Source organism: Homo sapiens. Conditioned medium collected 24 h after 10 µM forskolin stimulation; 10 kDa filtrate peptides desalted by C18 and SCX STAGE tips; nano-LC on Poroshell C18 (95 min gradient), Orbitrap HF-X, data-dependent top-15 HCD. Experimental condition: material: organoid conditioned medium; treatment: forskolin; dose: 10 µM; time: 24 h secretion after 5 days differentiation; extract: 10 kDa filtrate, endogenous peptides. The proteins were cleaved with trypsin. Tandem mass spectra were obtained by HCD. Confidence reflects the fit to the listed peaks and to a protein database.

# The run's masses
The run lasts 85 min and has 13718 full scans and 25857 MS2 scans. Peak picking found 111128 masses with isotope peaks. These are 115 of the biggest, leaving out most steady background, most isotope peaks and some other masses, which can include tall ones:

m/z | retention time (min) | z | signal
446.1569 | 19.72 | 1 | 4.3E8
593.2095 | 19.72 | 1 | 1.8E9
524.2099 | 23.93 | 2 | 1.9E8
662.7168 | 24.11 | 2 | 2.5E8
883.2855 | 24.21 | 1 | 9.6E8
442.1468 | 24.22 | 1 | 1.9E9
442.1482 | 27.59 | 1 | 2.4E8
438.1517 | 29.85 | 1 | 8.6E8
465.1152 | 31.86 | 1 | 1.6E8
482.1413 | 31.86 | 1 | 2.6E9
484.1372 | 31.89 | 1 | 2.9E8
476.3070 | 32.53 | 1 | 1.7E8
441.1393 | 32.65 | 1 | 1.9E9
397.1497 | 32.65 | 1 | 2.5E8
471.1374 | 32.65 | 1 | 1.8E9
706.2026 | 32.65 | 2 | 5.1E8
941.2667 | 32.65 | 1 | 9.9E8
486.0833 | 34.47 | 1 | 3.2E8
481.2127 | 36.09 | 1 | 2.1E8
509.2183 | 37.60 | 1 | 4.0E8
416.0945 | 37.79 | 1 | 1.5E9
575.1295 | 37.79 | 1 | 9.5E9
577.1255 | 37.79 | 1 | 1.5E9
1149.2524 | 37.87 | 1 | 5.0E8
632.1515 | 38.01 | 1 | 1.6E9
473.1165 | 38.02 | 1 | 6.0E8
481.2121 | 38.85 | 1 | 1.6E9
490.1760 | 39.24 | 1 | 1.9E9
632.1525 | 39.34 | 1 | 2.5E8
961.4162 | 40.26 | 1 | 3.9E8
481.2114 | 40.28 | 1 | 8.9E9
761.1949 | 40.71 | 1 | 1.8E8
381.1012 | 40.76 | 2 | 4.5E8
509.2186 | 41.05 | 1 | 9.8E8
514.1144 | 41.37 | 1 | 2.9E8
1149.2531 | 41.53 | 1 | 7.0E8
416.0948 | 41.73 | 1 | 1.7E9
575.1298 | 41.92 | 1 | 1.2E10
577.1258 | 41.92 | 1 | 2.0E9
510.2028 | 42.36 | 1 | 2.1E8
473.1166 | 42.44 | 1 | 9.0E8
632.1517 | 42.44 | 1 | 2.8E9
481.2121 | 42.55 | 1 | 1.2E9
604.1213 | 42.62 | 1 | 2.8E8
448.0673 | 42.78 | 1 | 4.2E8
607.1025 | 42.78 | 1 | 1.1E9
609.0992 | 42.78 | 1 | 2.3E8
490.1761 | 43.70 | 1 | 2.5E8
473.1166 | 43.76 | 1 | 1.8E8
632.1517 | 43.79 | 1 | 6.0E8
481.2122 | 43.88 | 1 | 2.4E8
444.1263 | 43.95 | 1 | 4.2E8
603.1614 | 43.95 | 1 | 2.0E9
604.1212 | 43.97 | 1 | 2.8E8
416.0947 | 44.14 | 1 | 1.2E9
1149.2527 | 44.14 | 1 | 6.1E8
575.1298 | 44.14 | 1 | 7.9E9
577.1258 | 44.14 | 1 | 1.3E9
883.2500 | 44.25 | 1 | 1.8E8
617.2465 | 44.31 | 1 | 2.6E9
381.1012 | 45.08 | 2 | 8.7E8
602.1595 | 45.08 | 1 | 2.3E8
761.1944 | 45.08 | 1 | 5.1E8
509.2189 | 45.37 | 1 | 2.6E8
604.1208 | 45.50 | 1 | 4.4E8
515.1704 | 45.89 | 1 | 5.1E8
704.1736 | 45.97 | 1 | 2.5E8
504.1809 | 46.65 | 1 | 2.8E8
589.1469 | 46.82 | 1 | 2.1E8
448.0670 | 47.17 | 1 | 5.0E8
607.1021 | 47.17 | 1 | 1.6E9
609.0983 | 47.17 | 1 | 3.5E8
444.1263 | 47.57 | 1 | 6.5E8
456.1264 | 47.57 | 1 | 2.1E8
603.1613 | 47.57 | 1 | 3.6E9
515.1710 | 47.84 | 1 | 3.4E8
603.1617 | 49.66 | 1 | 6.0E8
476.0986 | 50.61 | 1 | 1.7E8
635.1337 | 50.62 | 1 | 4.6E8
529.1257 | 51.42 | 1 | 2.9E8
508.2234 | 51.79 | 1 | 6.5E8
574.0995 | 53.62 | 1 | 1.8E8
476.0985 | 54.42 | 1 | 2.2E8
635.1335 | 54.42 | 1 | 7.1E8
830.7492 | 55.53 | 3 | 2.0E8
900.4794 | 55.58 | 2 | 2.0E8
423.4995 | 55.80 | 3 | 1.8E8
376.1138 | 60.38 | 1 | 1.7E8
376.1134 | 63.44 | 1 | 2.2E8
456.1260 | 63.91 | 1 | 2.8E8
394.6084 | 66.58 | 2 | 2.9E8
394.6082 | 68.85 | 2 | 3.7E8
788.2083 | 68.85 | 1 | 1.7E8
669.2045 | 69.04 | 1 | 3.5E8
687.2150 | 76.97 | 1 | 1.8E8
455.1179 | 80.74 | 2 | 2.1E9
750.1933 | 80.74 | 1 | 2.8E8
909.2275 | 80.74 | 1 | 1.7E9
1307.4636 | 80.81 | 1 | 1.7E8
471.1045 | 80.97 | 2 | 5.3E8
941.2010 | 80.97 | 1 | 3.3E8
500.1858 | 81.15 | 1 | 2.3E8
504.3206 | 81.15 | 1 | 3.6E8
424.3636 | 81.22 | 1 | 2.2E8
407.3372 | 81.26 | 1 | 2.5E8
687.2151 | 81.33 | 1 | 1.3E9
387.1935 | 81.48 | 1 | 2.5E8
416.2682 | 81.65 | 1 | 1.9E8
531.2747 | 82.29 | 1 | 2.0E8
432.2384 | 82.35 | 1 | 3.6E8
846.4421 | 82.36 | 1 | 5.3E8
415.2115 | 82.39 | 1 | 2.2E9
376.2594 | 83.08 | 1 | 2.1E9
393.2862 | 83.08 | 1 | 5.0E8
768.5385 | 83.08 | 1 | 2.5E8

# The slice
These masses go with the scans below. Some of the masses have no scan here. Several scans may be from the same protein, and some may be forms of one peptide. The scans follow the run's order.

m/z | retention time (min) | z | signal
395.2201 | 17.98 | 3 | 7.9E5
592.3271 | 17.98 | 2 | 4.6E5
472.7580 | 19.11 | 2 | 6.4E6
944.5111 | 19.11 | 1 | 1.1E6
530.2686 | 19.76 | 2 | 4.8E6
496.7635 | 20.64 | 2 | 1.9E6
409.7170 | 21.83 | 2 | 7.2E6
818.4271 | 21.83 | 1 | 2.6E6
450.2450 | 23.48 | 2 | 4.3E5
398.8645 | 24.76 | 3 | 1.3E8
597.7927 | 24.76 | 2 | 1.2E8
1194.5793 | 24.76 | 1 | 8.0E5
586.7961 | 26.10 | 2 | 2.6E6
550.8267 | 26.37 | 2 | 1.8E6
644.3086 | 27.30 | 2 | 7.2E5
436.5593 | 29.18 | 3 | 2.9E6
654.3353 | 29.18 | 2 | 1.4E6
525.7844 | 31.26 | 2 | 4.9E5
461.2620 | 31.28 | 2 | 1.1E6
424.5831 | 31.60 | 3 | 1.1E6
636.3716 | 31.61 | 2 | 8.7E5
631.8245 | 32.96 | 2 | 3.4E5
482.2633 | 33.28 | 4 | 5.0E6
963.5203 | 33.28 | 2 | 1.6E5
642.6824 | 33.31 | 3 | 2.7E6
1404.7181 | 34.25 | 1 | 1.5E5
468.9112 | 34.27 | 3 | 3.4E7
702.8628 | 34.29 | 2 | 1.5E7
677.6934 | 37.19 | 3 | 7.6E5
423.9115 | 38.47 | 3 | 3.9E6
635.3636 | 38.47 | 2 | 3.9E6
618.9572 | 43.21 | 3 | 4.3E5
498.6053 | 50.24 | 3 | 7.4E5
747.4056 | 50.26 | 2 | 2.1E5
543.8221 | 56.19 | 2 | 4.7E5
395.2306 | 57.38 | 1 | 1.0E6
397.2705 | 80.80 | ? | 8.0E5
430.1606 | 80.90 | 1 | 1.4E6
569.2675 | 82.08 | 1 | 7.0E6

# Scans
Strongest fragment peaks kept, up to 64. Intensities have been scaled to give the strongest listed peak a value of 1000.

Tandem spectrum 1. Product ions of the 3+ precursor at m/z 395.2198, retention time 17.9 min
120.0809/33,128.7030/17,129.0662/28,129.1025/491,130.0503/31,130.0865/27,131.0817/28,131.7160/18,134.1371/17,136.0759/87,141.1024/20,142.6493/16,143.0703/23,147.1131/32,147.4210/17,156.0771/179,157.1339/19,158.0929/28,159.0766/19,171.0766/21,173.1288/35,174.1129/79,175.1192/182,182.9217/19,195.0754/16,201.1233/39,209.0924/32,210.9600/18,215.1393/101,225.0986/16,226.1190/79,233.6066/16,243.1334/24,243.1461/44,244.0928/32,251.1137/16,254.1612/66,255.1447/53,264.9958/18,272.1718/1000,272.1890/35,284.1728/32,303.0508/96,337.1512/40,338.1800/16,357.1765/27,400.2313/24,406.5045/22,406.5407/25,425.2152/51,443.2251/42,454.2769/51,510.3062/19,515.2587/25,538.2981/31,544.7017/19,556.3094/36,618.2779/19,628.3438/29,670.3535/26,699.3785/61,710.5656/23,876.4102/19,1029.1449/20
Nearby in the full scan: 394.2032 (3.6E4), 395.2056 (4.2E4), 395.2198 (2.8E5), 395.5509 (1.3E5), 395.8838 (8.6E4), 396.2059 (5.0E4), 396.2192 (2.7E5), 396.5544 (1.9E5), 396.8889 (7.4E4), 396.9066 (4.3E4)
What each peak is: y1 175.1192 | y2 272.1718 | y4 515.2587 | y5 628.3438 | y6 699.3785 | b2 243.1334 | b3 357.1765 | b5 556.3094 | y1-NH3 158.0929 | y2-H2O 254.1612 | y2-NH3 255.1447 | b5-H2O 538.2981 | a2 215.1393 | NK internal 243.1461 | EN internal 244.0928 | ENKA internal 443.2251
Candidate: IENKAIQDPR
Confidence in the match: 99%
Next best: -

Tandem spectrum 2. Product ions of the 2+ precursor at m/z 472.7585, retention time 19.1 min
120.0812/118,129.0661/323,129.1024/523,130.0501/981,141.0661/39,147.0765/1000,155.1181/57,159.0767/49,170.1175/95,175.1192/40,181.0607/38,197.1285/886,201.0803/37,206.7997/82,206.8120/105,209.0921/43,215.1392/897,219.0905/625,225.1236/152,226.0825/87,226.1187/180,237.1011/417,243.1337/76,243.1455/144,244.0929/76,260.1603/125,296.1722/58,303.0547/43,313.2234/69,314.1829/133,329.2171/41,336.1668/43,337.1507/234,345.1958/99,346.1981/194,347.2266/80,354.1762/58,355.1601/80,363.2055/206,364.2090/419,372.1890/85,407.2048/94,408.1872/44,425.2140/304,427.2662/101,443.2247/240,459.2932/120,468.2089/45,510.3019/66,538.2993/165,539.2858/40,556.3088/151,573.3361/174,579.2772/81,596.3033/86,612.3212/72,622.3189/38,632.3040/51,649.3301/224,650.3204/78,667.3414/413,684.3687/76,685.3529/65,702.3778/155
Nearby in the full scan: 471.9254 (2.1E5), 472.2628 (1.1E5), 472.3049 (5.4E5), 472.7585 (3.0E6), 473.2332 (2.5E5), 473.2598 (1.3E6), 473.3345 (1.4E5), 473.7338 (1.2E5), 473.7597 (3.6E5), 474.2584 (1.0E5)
What each peak is: y1 147.0765 | y2 260.1603 | y4 459.2932 | y5 573.3361 | y6 702.3778 | b2 243.1337 | b6 685.3529 | y1-H2O 129.0661 | y1-NH3 130.0501 | y5-NH3 556.3088 | y6-H2O 684.3687 | b2-H2O 225.1236 | b4-H2O 468.2089 | b5-H2O 596.3033 | b6-H2O 667.3414 | a2 215.1392 | KAI internal 313.2234 | NKA internal 314.1829 | ENK-H2O internal 354.1762 | ENK internal 372.1890 | NKAI internal 427.2662 | ENKA internal 443.2247
Candidate: EIENKAIQ
Confidence in the match: 99%
Next best: -

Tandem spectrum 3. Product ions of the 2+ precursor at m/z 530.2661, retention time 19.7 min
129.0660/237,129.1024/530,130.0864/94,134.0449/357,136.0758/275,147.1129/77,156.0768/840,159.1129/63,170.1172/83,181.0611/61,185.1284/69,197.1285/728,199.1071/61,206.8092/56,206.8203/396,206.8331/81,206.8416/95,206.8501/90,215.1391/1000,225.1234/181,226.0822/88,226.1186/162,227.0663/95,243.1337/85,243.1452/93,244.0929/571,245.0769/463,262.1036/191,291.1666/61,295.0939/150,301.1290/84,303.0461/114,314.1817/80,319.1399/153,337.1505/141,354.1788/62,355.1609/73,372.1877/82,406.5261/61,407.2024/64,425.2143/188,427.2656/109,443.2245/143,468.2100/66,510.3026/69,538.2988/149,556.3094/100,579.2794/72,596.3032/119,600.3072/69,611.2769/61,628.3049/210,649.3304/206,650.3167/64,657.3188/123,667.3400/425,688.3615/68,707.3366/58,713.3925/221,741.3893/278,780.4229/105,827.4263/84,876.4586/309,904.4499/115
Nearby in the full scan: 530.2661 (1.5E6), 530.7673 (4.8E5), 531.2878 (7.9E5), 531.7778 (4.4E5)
What each peak is: y1 134.0449 | y2 262.1036 | y6 688.3615 | b2 243.1337 | y2-H2O 244.0929 | y2-NH3 245.0769 | y5-H2O 556.3094 | b2-H2O 225.1234 | b4-H2O 468.2100 | b5-H2O 596.3032 | b6-H2O 667.3400 | b7-H2O 780.4229 | a2 215.1391 | NKA internal 314.1817 | ENK-H2O internal 354.1788 | ENK internal 372.1877 | NKAI internal 427.2656 | ENKA internal 443.2245
Candidate: EIENKAIQD
Confidence in the match: 90%
Next best: -

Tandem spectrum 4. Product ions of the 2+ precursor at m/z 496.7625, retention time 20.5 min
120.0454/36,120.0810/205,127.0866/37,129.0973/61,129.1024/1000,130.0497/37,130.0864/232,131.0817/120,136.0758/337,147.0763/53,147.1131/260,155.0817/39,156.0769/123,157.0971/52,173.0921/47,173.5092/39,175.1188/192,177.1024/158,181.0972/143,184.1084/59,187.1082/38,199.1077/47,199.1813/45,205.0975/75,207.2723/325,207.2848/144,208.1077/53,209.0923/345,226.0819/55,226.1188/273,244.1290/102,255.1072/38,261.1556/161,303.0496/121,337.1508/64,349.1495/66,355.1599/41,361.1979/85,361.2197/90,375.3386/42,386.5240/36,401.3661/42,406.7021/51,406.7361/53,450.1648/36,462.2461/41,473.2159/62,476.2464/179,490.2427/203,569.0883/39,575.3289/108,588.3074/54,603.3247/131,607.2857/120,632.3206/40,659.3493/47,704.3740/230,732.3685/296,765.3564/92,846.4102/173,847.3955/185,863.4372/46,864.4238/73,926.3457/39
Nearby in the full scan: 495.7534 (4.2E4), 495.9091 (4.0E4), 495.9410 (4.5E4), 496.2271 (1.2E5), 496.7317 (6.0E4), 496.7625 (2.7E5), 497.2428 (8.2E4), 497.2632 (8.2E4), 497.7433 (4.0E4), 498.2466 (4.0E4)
What each peak is: y1 147.1131 | y2 261.1556 | y5 632.3206 | b2 205.0975 | b3 361.1979 | b4 490.2427 | b5 603.3247 | b6 732.3685 | b7 846.4102 | y1-H2O 129.1024 | y1-NH3 130.0864 | y2-NH3 244.1290 | b4-NH3 473.2159 | a2 177.1024 | a4 462.2461 | a5 575.3289 | a6 704.3740 | immonium F 120.0810
Candidate: GFREIENK
Confidence in the match: 99%
Next best: -

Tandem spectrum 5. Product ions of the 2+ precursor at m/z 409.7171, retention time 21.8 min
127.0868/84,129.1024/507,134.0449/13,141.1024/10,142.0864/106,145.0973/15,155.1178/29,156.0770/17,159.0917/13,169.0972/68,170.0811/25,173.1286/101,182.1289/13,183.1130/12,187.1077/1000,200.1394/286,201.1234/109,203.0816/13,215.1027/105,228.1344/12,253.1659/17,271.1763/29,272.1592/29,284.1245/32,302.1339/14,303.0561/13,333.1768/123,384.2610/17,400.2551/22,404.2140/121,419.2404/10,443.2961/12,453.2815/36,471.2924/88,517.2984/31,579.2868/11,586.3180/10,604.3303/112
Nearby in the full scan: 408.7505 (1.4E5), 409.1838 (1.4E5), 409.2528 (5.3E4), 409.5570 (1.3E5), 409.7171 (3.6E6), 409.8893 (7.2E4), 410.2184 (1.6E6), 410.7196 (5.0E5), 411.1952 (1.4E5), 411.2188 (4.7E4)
What each peak is: y1 134.0449 | y3 333.1768 | y4 404.2140 | y5 517.2984 | y6 604.3303 | b2 215.1027 | b3 302.1339 | y6-H2O 586.3180 | b3-H2O 284.1245 | a2 187.1077 | SL-CO internal 173.1286 | SL-H2O internal 183.1130 | AK internal 200.1394 | SL internal 201.1234 | AKA internal 271.1763 | SLA internal 272.1592 | LAKA internal 384.2610 | SLAK internal 400.2551
Candidate: DVSLAKAD
Confidence in the match: 99%
Next best: -

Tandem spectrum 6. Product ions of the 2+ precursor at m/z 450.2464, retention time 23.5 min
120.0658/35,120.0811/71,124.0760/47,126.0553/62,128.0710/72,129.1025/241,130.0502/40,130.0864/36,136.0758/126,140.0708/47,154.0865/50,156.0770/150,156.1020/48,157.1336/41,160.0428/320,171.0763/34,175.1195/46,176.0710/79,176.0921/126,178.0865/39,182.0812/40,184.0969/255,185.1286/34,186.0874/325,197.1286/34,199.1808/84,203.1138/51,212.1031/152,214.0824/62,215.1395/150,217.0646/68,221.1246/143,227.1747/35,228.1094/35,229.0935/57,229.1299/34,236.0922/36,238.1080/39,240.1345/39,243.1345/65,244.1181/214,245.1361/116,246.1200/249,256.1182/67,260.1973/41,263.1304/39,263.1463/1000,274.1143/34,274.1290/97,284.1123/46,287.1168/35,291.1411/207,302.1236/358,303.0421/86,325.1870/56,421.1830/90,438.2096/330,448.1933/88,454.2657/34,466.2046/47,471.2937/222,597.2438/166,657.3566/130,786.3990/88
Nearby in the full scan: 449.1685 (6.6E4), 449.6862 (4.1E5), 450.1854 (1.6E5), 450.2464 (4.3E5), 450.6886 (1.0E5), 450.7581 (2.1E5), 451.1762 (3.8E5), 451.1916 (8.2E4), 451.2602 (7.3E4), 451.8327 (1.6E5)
What each peak is: y2 260.1973 | y4 471.2937 | y6 657.3566 | y7 786.3990 | b2 243.1345 | y1-H2O 129.1025 | y1-NH3 130.0864 | y4-NH3 454.2657 | a2 215.1395
Candidate: IEGEPNLK
Confidence in the match: 70%
Next best: something else 30%

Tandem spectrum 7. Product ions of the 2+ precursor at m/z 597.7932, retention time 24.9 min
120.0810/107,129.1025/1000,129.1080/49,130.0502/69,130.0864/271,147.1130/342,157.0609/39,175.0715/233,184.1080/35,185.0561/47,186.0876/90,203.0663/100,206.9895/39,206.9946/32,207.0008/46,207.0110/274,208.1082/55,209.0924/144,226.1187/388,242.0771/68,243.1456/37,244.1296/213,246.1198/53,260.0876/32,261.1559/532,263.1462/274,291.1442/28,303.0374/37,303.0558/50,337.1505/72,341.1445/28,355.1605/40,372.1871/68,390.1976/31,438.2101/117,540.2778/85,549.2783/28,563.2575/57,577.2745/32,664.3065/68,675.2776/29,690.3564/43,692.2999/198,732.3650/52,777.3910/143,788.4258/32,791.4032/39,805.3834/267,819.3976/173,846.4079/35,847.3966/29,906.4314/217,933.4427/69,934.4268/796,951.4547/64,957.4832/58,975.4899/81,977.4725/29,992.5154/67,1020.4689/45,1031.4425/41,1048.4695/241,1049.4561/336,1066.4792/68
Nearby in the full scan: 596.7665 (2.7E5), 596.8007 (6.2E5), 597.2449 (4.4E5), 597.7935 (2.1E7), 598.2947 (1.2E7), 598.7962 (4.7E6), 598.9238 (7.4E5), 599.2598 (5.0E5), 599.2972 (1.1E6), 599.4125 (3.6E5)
Against scan 4, this peptide measures about 202.06 Da heavier. Recurring here: scan 4's y1 and y2. Moved by the same mass: that scan's b3 to 563.2575 (b5 here), b4 to 692.2999 (b6 here), b5 to 805.3834 (b7 here), b6 to 934.4268 (b8 here), b7 to 1048.4695 (b9 here).
What each peak is: y1 147.1130 | y2 261.1559 | y3 390.1976 | y6 788.4258 | y8 992.5154 | y9++ 540.2778 | b2 203.0663 | b3 260.0876 | b5 563.2575 | b6 692.2999 | b7 805.3834 | b8 934.4268 | b9 1048.4695 | y1-H2O 129.1025 | y1-NH3 130.0864 | y2-H2O 243.1456 | y2-NH3 244.1296 | y3-H2O 372.1871 | y8-NH3 975.4899 | b2-H2O 185.0561 | b3-H2O 242.0771 | b6-NH3 675.2776 | b9-NH3 1031.4425 | a2 175.0715 | a6 664.3065 | a7 777.3910 | a8 906.4314 | a9 1020.4689 | immonium F 120.0810
Candidate: DSGFREIENK
Confidence in the match: 99%
Next best: -

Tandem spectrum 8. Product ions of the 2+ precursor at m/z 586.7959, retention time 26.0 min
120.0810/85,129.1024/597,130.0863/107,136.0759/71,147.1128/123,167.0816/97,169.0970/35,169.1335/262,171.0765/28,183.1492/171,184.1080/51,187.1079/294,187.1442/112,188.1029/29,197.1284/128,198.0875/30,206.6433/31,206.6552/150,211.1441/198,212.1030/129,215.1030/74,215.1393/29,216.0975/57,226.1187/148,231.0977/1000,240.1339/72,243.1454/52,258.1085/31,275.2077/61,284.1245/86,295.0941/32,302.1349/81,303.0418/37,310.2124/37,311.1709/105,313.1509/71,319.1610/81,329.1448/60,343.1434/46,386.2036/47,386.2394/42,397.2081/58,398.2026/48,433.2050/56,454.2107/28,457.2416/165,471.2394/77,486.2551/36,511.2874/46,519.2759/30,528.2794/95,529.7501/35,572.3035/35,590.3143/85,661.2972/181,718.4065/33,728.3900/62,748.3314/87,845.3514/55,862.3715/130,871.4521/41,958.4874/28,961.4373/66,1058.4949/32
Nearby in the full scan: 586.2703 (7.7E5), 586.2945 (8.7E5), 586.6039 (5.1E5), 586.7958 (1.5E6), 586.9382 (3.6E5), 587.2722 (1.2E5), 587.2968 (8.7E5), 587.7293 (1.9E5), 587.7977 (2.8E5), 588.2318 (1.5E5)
What each peak is: y2 231.0977 | y10 958.4874 | b2 215.1030 | b3 302.1349 | b5 486.2551 | b9 871.4521 | b3-H2O 284.1245 | b4-H2O 397.2081 | a2 187.1079 | AAP internal 240.1339 | ADA internal 258.1085 | ADAA internal 329.1448 | AKAD internal 386.2036
Candidate: DVSLAKADAAPD
Confidence in the match: 40%
Next best: something else 60%

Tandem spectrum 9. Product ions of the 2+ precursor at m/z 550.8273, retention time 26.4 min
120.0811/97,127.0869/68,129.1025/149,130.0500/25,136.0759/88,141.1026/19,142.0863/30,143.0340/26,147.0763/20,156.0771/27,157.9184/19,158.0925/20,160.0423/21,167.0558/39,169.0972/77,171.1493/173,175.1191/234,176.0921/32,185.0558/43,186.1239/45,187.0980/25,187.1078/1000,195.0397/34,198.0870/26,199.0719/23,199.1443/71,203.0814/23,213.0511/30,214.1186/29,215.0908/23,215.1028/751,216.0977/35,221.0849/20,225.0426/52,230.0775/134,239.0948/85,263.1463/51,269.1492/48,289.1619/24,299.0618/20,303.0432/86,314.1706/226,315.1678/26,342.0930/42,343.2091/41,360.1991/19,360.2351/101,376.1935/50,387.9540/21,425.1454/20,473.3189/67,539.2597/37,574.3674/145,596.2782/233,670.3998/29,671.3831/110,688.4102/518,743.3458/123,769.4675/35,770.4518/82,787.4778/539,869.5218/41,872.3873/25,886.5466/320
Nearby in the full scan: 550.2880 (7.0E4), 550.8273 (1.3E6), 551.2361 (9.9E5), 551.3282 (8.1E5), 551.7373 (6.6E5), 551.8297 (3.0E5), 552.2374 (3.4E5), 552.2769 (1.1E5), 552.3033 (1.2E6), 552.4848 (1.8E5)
What each peak is: y1 175.1191 | y3 360.2351 | y4 473.3189 | y5 574.3674 | y6 688.4102 | y7 787.4778 | y8 886.5466 | b2 215.1028 | b3 314.1706 | y1-NH3 158.0925 | y3-NH3 343.2091 | y6-H2O 670.3998 | y6-NH3 671.3831 | y7-H2O 769.4675 | y7-NH3 770.4518 | y8-NH3 869.5218 | a2 187.1078 | VV-CO internal 171.1493 | GK internal 186.1239 | NT-H2O internal 198.0870 | VV internal 199.1443 | VN internal 214.1186 | NT internal 216.0977 | VNT internal 315.1678
Candidate: DVVVNTLGKR
Confidence in the match: 99%
Next best: -

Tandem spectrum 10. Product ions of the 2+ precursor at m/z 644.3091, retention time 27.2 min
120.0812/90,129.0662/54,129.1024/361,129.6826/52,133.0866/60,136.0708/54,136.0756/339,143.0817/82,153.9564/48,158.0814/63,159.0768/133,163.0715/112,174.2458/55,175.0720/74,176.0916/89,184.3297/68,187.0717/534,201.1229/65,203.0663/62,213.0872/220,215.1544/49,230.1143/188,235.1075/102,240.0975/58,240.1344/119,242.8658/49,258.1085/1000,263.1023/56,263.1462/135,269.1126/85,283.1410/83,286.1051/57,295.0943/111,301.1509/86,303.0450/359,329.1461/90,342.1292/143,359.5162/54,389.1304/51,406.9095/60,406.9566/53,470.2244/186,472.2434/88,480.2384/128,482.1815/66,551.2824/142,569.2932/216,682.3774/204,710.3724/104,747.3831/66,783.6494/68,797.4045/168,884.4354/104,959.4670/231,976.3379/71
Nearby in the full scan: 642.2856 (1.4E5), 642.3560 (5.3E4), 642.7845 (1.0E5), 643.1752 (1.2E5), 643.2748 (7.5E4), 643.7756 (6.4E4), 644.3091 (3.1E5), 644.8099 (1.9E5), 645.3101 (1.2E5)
What each peak is: y2 163.0715 | y7 747.3831 | y9 959.4670 | y9++ 480.2384 | b2 187.0717 | b3 258.1085 | b4 329.1461 | y5-H2O 472.2434 | b3-H2O 240.0975 | a2 159.0768 | a3 230.1143 | a4 301.1509 | AAP internal 240.1344 | PDE internal 342.1292 | PDEK internal 470.2244 | PDEKV internal 569.2932 | PDEKVL internal 682.3774
Candidate: ADAAPDEKVLDSG
Confidence in the match: 65%
Next best: something else 35%

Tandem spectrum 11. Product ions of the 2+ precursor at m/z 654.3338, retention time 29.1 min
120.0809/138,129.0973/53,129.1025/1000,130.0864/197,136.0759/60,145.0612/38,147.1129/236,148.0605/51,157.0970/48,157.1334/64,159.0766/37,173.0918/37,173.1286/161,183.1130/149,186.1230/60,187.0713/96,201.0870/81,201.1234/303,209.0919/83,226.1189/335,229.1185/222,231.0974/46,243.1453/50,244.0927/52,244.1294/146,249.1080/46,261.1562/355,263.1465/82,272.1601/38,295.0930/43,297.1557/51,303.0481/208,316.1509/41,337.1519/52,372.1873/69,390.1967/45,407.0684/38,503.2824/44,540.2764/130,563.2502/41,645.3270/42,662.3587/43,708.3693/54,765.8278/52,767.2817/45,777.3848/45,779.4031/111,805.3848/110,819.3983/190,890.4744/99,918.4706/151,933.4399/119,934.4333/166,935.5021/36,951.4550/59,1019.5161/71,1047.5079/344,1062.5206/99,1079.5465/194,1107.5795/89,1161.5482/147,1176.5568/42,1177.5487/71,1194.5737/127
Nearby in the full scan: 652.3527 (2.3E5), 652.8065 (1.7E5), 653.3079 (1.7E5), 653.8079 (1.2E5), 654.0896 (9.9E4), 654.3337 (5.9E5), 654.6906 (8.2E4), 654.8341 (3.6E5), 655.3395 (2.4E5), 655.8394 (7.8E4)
Relative to scan 7, the neutral mass is about 113.08 Da heavier. Shared peaks include scan 7's y1, y2, y3 and y9++. Moved by the same mass: scan 7's b2 to 316.1509 (b3 here), b6 to 805.3848 (b7 here), b7 to 918.4706 (b8 here), b8 to 1047.5079 (b9 here), b9 to 1161.5482 (b10 here).
What each peak is: y1 147.1129 | y2 261.1562 | y3 390.1967 | y4 503.2824 | y7 935.5021 | y9 1079.5465 | y9++ 540.2764 | y10 1194.5737 | b2 229.1185 | b3 316.1509 | b7 805.3848 | b8 918.4706 | b9 1047.5079 | b10 1161.5482 | y1-H2O 129.1025 | y1-NH3 130.0864 | y2-H2O 243.1453 | y2-NH3 244.1294 | y3-H2O 372.1873 | y9-NH3 1062.5206 | y10-H2O 1176.5568 | y10-NH3 1177.5487 | a2 201.1234 | a7 777.3848 | a8 890.4744 | a9 1019.5161 | precursor-H2O++ 645.3270 | SG internal 145.0612 | EN internal 244.0927 | immonium F 120.0809
Candidate: LDSGFREIENK
Confidence in the match: 99%
Next best: -

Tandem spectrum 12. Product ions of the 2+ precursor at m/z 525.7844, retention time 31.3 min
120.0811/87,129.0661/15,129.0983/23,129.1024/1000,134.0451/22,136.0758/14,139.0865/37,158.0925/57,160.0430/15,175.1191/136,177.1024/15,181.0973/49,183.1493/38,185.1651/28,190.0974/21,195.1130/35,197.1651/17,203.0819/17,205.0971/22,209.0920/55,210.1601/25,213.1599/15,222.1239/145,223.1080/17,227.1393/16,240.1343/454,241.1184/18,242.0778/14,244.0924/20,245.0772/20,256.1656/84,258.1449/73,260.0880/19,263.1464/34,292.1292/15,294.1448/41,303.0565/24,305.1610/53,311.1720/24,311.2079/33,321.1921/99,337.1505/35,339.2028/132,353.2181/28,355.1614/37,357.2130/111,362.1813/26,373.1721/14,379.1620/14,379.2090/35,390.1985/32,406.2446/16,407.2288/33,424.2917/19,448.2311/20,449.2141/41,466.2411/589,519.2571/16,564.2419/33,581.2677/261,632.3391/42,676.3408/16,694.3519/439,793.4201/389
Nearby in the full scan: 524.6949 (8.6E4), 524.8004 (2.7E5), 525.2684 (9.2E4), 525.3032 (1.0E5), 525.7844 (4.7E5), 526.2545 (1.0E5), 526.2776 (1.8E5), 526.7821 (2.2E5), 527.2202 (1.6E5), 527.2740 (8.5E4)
What each peak is: y1 175.1191 | y3 379.2090 | y4 466.2411 | y5 581.2677 | y6 694.3519 | y7 793.4201 | b2 258.1449 | b3 357.2130 | y1-NH3 158.0925 | y2-NH3 305.1610 | y3-NH3 362.1813 | y4-H2O 448.2311 | y4-NH3 449.2141 | y5-NH3 564.2419 | y6-H2O 676.3408 | b2-H2O 240.1343 | b2-NH3 241.1184 | b3-H2O 339.2028 | b4-NH3++ 227.1393 | GF-CO internal 177.1024 | VL-CO internal 185.1651 | GF internal 205.0971 | VL internal 213.1599 | DSG-H2O internal 242.0778 | DSG internal 260.0880 | SGF internal 292.1292 | LDSG internal 373.1721 | immonium F 120.0811
Candidate: EKVLDSGFR
Confidence in the match: 99%
Next best: -

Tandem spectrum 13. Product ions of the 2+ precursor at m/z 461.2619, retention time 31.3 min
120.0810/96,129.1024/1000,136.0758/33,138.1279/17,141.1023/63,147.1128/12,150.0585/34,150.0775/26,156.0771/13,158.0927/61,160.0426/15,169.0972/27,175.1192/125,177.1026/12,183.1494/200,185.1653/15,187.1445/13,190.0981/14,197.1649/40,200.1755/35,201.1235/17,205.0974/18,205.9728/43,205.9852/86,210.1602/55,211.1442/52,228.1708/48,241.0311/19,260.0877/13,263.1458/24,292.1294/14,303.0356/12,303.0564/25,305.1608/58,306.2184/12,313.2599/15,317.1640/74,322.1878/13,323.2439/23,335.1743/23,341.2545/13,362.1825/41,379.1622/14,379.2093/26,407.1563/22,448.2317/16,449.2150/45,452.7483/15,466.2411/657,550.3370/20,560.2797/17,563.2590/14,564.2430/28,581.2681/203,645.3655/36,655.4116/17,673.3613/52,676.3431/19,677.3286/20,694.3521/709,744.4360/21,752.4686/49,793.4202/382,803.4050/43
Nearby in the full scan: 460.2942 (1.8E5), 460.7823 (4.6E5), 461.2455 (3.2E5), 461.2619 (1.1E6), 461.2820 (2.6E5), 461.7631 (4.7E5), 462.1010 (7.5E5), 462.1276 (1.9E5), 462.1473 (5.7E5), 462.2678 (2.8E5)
Relative to scan 12, the neutral mass is about 129.04 Da lighter. The two peak together, so the shorter may have broken off the longer in the ion source. The peaks in common include scan 12's y1, y3, y4, y5, y6 and y7. Moved by the same mass: that scan's b3 to 228.1708 (b2 here).
What each peak is: y1 175.1192 | y2 322.1878 | y3 379.2093 | y4 466.2411 | y5 581.2681 | y6 694.3521 | y7 793.4202 | b2 228.1708 | b3 341.2545 | y1-NH3 158.0927 | y2-NH3 305.1608 | y3-NH3 362.1825 | y4-H2O 448.2317 | y4-NH3 449.2150 | y5-H2O 563.2590 | y5-NH3 564.2430 | y6-H2O 676.3431 | y6-NH3 677.3286 | b2-H2O 210.1602 | b2-NH3 211.1442 | b3-H2O 323.2439 | a2 200.1755 | a3 313.2599 | precursor-NH3++ 452.7483 | GF-CO internal 177.1026 | GF internal 205.0974 | DSG internal 260.0877 | SGF internal 292.1294 | DSGF internal 407.1563 | immonium F 120.0810
Candidate: KVLDSGFR
Confidence in the match: 99%
Next best: -

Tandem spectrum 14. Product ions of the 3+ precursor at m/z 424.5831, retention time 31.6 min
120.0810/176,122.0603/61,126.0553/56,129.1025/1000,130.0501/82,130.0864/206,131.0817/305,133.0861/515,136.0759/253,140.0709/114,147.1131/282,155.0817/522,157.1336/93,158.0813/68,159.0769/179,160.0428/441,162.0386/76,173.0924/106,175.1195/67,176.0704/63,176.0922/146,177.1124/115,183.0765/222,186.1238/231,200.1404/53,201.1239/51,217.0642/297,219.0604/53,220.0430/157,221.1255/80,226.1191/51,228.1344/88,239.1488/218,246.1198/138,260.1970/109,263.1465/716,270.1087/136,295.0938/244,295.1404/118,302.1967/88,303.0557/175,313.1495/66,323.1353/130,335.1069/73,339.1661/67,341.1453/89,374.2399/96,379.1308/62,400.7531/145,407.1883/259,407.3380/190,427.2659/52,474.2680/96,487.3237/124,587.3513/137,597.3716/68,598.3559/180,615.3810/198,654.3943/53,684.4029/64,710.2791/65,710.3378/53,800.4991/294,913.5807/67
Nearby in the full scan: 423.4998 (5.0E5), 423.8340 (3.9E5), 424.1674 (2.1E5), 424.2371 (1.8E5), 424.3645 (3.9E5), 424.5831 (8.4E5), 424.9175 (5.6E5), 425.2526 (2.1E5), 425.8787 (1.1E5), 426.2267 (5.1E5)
What each peak is: y1 147.1131 | y2 260.1970 | y3 374.2399 | y4 487.3237 | y5 615.3810 | y7 800.4991 | y7++ 400.7531 | y8 913.5807 | y1-H2O 129.1025 | y1-NH3 130.0864 | y5-NH3 598.3559 | b2-H2O 183.0765 | b3-H2O 270.1087 | b4-H2O 341.1453 | a2 173.0924 | LGKQ internal 427.2659
Candidate: EASALGKQLNLK
Confidence in the match: 99%
Next best: -

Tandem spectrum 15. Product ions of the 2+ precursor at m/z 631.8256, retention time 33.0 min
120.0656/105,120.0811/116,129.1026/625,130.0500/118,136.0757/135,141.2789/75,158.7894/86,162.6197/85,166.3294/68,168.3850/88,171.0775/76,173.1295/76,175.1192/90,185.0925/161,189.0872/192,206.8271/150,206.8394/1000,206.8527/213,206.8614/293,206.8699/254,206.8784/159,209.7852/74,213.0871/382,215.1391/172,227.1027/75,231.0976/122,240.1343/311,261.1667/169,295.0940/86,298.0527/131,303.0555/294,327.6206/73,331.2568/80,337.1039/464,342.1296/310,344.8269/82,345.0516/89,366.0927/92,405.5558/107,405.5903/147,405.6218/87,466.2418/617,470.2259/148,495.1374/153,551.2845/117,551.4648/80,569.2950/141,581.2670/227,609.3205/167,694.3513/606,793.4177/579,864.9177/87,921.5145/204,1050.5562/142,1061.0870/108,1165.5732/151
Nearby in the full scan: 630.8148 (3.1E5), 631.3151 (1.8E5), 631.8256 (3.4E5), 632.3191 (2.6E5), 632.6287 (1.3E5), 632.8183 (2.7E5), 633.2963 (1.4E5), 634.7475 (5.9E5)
Against scan 12, the neutral mass is about 212.08 Da heavier. Shared peaks include scan 12's y1, y4, y5, y6 and y7. Shifted by that mass: that scan's b2 to 470.2259 (b4 here), b3 to 569.2950 (b5 here).
What each peak is: y1 175.1192 | y4 466.2418 | y5 581.2670 | y6 694.3513 | y7 793.4177 | y8 921.5145 | y9 1050.5562 | y10 1165.5732 | b2 213.0871 | b3 342.1296 | b4 470.2259 | b5 569.2950 | b5-H2O 551.2845 | a2 185.0925 | immonium F 120.0811
Candidate: PDEKVLDSGFR
Confidence in the match: 99%
Next best: -

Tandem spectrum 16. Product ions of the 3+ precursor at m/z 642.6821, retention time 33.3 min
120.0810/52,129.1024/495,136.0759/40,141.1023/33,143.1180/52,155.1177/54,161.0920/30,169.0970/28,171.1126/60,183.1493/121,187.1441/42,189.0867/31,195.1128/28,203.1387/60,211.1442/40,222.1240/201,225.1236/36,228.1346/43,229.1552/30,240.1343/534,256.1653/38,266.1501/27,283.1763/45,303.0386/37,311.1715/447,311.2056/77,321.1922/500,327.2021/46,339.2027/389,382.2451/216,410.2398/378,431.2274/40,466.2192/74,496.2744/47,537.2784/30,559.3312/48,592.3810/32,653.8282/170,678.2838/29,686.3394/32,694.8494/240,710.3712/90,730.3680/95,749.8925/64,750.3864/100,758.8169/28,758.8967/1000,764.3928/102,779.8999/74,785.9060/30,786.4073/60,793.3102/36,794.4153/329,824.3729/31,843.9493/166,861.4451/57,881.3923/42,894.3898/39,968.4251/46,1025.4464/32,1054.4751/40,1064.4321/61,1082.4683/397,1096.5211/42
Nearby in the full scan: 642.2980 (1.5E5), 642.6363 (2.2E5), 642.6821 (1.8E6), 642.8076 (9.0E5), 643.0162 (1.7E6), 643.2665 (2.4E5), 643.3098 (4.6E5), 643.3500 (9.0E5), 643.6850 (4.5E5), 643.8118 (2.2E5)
What each peak is: y5 559.3312 | y8++ 496.2744 | y11++ 653.8282 | y12++ 710.3712 | y13++ 758.8967 | y14++ 794.4153 | y15++ 843.9493 | b2 240.1343 | b3 339.2027 | b4 410.2398 | y1-H2O 129.1024 | y13-H2O++ 749.8925 | y13-NH3++ 750.3864 | y14-NH3++ 785.9060 | b2-H2O 222.1240 | b3-H2O 321.1922 | a3 311.2056 | a4 382.2451 | AP-CO internal 141.1023 | VA-CO internal 143.1180 | AP internal 169.0970 | VA internal 171.1126 | PL-CO internal 183.1493 | PL internal 211.1442 | immonium F 120.0810
Candidate: (-17.03)-QKVAPLGEEFREGARQK
Confidence in the match: 90%
Next best: -

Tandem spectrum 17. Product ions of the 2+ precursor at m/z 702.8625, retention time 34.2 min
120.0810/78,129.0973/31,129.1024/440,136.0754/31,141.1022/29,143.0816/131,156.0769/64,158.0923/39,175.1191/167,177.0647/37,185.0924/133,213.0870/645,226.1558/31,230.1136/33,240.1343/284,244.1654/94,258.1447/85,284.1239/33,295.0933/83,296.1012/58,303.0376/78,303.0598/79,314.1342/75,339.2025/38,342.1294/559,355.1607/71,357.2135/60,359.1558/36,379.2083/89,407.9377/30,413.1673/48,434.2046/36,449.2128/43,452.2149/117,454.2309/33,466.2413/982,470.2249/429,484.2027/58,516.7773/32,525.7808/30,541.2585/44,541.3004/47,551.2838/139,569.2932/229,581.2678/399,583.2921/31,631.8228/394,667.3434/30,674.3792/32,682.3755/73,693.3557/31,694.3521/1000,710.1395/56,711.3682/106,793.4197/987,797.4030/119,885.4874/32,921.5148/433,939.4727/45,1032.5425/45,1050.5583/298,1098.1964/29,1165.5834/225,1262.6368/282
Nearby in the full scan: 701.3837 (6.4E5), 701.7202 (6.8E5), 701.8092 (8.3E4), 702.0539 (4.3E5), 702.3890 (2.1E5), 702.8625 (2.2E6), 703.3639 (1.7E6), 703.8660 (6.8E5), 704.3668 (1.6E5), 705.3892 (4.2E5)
Relative to scan 15, this peptide measures about 142.07 Da heavier. Shared peaks include scan 15's y1, y4, y5, y6, y7, y8, y9 and y10. Moved by the same mass: scan 15's b2 to 355.1607 (b4 here), b3 to 484.2027 (b5 here), b5 to 711.3682 (b7 here).
What each peak is: y1 175.1191 | y3 379.2083 | y4 466.2413 | y5 581.2678 | y6 694.3521 | y7 793.4197 | y8 921.5148 | y9 1050.5583 | y9++ 525.7808 | y10 1165.5834 | y10++ 583.2921 | y11 1262.6368 | y11++ 631.8228 | y12++ 667.3434 | b2 143.0816 | b3 240.1343 | b4 355.1607 | b5 484.2027 | b7 711.3682 | b9 939.4727 | y1-NH3 158.0923 | y4-NH3 449.2128 | y9-H2O 1032.5425 | y9-H2O++ 516.7773 | b7-H2O 693.3557 | PD-CO internal 185.0924 | PD internal 213.0870 | EK internal 258.1447 | APD internal 284.1239 | EKV-H2O internal 339.2025 | PDE internal 342.1294 | EKV internal 357.2135 | APDE internal 413.1673 | PDEK internal 470.2249 | PDEKV internal 569.2932 | PDEKVL internal 682.3755 | immonium F 120.0810
Candidate: AAPDEKVLDSGFR
Confidence in the match: 99%
Next best: -

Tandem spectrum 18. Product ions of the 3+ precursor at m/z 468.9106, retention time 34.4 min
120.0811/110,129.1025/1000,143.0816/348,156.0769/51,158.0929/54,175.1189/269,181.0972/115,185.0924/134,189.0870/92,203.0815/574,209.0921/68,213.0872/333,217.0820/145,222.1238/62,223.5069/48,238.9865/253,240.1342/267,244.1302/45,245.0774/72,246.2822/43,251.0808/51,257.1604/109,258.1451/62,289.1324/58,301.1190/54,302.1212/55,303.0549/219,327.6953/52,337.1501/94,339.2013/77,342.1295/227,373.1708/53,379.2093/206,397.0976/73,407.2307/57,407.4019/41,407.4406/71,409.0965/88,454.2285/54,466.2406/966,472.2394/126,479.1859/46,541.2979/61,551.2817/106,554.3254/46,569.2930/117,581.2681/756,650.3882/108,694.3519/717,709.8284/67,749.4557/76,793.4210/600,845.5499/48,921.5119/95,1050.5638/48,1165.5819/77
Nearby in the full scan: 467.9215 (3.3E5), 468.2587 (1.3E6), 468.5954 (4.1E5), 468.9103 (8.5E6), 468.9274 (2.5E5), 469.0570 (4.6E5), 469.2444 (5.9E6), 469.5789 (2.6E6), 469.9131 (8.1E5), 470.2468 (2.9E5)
Same neutral mass as scan 17, at another charge and at about the same time. Shared peaks include that scan's y3, y4, y5, y6, y7, y8, y9 and y10.
What each peak is: y1 175.1189 | y3 379.2093 | y4 466.2406 | y5 581.2681 | y6 694.3519 | y7 793.4210 | y8 921.5119 | y9 1050.5638 | y10 1165.5819 | b2 143.0816 | b3 240.1342 | y1-NH3 158.0929 | b3-H2O 222.1238 | b4-H2O 337.1501 | PD-CO internal 185.0924 | PD internal 213.0872 | DE-CO internal 217.0820 | DE internal 245.0774 | EK internal 258.1451 | PDE internal 342.1295 | DEK internal 373.1708 | DEKV internal 472.2394 | PDEKV internal 569.2930 | immonium F 120.0811
Candidate: AAPDEKVLDSGFR
Confidence in the match: 99%
Next best: -

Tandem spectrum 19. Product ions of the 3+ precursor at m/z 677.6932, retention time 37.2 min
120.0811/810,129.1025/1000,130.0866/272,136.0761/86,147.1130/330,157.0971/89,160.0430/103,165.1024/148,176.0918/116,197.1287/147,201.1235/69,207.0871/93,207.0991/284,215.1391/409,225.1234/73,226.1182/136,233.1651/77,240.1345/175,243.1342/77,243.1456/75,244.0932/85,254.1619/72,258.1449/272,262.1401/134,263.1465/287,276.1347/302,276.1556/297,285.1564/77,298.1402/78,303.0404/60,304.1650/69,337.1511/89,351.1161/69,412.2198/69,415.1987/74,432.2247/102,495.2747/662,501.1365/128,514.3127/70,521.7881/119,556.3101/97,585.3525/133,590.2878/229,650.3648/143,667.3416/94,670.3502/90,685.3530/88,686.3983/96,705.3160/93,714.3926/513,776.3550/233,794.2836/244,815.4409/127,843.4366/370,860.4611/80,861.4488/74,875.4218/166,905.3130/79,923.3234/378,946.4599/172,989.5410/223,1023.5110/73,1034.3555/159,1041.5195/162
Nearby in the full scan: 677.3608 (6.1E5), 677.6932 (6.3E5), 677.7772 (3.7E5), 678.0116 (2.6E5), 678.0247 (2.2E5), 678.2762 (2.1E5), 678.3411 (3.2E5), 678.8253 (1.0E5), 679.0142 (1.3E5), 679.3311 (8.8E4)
What each peak is: y1 147.1130 | y2 276.1556 | y8 989.5410 | y8++ 495.2747 | b2 243.1342 | b6 685.3530 | b9 1041.5195 | y1-H2O 129.1025 | y1-NH3 130.0866 | y2-H2O 258.1449 | b2-H2O 225.1234 | b6-H2O 667.3416 | b9-H2O 1023.5110 | a2 215.1391 | PRLF internal 514.3127 | PRLFA internal 585.3525 | PRLFAE internal 714.3926 | immonium F 120.0811
Candidate: EIENKAIQDPRLFAEEK at M+1
Confidence in the match: 90%
Next best: -

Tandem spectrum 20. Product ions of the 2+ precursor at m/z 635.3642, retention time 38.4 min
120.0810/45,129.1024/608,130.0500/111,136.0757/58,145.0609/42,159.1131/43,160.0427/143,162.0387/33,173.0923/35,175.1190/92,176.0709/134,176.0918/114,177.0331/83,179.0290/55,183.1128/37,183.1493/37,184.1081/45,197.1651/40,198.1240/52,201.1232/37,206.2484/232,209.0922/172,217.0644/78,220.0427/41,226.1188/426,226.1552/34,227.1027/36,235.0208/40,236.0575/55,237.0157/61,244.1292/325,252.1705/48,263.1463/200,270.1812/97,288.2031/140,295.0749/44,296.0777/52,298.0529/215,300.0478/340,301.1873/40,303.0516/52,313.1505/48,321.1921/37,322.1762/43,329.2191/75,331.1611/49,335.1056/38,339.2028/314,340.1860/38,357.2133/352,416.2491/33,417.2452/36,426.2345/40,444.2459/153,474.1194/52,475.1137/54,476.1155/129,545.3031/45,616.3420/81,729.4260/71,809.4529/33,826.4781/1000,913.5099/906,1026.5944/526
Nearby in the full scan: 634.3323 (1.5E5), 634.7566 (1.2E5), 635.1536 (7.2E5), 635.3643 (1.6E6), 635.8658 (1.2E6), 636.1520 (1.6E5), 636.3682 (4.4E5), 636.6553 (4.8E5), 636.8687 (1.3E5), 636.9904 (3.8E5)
What each peak is: y1 175.1190 | y2 288.2031 | y3 417.2452 | y4 545.3031 | y5 616.3420 | y6 729.4260 | y7 826.4781 | y8 913.5099 | y9 1026.5944 | b2 244.1292 | b3 357.2133 | b4 444.2459 | y7-NH3 809.4529 | b2-H2O 226.1188 | b2-NH3 227.1027 | b3-H2O 339.2028 | b3-NH3 340.1860 | b4-H2O 426.2345 | a3 329.2191 | a4 416.2491 | LS-H2O internal 183.1128 | LS internal 201.1232
Candidate: DKLSPLAQELR
Confidence in the match: 99%
Next best: -

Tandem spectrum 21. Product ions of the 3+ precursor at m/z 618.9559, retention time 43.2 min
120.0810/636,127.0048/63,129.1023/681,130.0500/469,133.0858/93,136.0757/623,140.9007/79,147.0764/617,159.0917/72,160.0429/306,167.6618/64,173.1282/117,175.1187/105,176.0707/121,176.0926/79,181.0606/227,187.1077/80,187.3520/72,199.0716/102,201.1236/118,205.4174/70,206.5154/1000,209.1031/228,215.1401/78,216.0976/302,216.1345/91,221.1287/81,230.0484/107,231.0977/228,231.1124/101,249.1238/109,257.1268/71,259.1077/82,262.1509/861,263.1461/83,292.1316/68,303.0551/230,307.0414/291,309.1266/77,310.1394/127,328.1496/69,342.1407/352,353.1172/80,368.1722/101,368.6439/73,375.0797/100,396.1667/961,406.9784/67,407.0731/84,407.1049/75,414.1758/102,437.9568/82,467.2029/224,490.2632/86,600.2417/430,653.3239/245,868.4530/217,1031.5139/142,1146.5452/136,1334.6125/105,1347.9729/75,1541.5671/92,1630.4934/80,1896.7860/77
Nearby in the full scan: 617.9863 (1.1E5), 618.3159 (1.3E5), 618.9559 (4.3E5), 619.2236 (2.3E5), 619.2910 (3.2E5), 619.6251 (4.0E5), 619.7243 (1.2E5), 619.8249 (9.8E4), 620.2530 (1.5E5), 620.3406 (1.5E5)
What each peak is: y1 175.1187 | y2 262.1509 | y4 490.2632 | y5 653.3239 | y7 868.4530 | y8 1031.5139 | y9 1146.5452 | y11 1334.6125 | b2 216.0976 | b2-NH3 199.0716 | immonium F 120.0810 | immonium Y 136.0757
Candidate: SQGTFTSDYSKYLDSR
Confidence in the match: 99%
Next best: -

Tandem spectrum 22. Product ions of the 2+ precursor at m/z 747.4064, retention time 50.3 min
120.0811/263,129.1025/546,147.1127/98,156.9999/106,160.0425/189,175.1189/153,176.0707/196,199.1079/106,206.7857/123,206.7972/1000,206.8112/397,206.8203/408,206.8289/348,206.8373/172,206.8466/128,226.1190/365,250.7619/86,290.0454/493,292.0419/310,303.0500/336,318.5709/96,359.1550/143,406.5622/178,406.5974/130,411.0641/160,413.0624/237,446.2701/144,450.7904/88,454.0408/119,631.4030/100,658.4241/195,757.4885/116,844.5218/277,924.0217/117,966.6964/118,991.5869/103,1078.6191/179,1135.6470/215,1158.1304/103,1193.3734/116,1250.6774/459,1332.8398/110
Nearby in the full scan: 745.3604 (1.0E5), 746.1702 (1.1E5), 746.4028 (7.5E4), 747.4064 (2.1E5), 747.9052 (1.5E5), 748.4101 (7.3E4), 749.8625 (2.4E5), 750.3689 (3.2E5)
What each peak is: y1 175.1189 | y4 446.2701 | y6 658.4241 | y7 757.4885 | y8 844.5218 | y9 991.5869 | y10 1078.6191 | y11 1135.6470 | y12 1250.6774 | b3 359.1550 | b2-H2O 226.1190 | immonium F 120.0811
Candidate: DKDGSFSVVITGLR
Confidence in the match: 99%
Next best: -

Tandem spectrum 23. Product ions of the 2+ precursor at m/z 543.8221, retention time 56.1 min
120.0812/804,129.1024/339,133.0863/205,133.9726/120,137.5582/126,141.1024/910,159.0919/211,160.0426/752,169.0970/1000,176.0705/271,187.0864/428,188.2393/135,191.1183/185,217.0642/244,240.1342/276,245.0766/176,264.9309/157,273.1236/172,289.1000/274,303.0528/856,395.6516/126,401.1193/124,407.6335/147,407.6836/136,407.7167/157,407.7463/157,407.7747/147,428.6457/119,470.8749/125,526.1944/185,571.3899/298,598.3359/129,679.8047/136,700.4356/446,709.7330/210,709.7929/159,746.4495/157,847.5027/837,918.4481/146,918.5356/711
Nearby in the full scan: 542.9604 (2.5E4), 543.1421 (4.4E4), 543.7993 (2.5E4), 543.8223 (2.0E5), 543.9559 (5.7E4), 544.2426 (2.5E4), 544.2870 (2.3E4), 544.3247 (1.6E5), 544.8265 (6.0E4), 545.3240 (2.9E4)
What each peak is: y5 571.3899 | y6 700.4356 | y7 847.5027 | y8 918.5356 | b2 169.0970 | b3 240.1342 | a2 141.1024 | immonium F 120.0812
Candidate: APAFEGRILL
Confidence in the match: 65%
Next best: something else 35%

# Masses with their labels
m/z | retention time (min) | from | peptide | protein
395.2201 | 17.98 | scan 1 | IENKAIQDPR | PIGR
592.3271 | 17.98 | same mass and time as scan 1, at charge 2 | IENKAIQDPR | PIGR
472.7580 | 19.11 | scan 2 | EIENKAIQ | PIGR
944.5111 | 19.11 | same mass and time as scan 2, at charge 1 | EIENKAIQ | PIGR
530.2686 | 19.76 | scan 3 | EIENKAIQD | PIGR
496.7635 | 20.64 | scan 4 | GFREIENK | PIGR
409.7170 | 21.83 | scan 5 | DVSLAKAD | PIGR
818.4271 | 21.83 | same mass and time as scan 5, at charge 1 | DVSLAKAD | PIGR
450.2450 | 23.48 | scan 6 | IEGEPNLK (uncertain) | PIGR, if the peptide is right
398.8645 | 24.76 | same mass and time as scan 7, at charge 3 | DSGFREIENK | PIGR
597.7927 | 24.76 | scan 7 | DSGFREIENK | PIGR
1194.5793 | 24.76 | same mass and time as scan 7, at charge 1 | DSGFREIENK | PIGR
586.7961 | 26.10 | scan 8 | DVSLAKADAAPD (only a guess) | PIGR, if the peptide is right
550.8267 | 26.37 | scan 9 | DVVVNTLGKR | PIGR
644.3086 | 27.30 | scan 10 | ADAAPDEKVLDSG (uncertain) | PIGR, if the peptide is right
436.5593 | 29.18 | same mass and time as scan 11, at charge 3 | LDSGFREIENK | PIGR
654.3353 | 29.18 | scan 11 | LDSGFREIENK | PIGR
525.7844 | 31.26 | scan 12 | EKVLDSGFR | PIGR
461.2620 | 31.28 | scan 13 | KVLDSGFR | PIGR
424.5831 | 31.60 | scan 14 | EASALGKQLNLK | APOA1 of Bos taurus, a contaminant
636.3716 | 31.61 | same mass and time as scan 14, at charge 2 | EASALGKQLNLK | APOA1 of Bos taurus, a contaminant
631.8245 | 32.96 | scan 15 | PDEKVLDSGFR | PIGR
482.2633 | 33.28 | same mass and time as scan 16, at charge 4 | (-17.03)-QKVAPLGEEFREGARQK | APOA1 of Bos taurus, a contaminant
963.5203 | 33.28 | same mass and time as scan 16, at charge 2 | (-17.03)-QKVAPLGEEFREGARQK | APOA1 of Bos taurus, a contaminant
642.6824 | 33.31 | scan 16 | (-17.03)-QKVAPLGEEFREGARQK | APOA1 of Bos taurus, a contaminant
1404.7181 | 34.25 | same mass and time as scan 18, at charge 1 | AAPDEKVLDSGFR | PIGR
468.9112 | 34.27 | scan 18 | AAPDEKVLDSGFR | PIGR
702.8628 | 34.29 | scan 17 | AAPDEKVLDSGFR | PIGR
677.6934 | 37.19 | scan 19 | EIENKAIQDPRLFAEEK at M+1 | PIGR
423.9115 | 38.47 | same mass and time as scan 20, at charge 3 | DKLSPLAQELR | APOA1 of Bos taurus, a contaminant
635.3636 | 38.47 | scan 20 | DKLSPLAQELR | APOA1 of Bos taurus, a contaminant
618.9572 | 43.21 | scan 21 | SQGTFTSDYSKYLDSR | GCG
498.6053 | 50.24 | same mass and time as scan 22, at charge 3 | DKDGSFSVVITGLR | PIGR
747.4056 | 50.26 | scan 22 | DKDGSFSVVITGLR | PIGR
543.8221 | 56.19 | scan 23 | APAFEGRILL (uncertain) | PIGR, if the peptide is right
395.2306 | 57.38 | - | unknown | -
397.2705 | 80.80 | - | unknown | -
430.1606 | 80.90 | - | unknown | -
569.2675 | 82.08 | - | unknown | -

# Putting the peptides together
- Scans 1, 2, 3, 4, 5, 7, 9, 11, 12, 13, 15, 17, 18, 19 and 22: 14 peptides of Polymeric immunoglobulin receptor (PIGR, P01833). These scans cover residues 280-289, 303-316 and 572-609 of its 764 residues. Scans 6, 8, 10 and 23 may belong here too.
- Scans 14, 16 and 20: 3 peptides of Apolipoprotein A-I (APOA1, P15497, Bos taurus), a common contaminant. These scans cover residues 57-68, 140-156 and 162-172 of its 265 residues.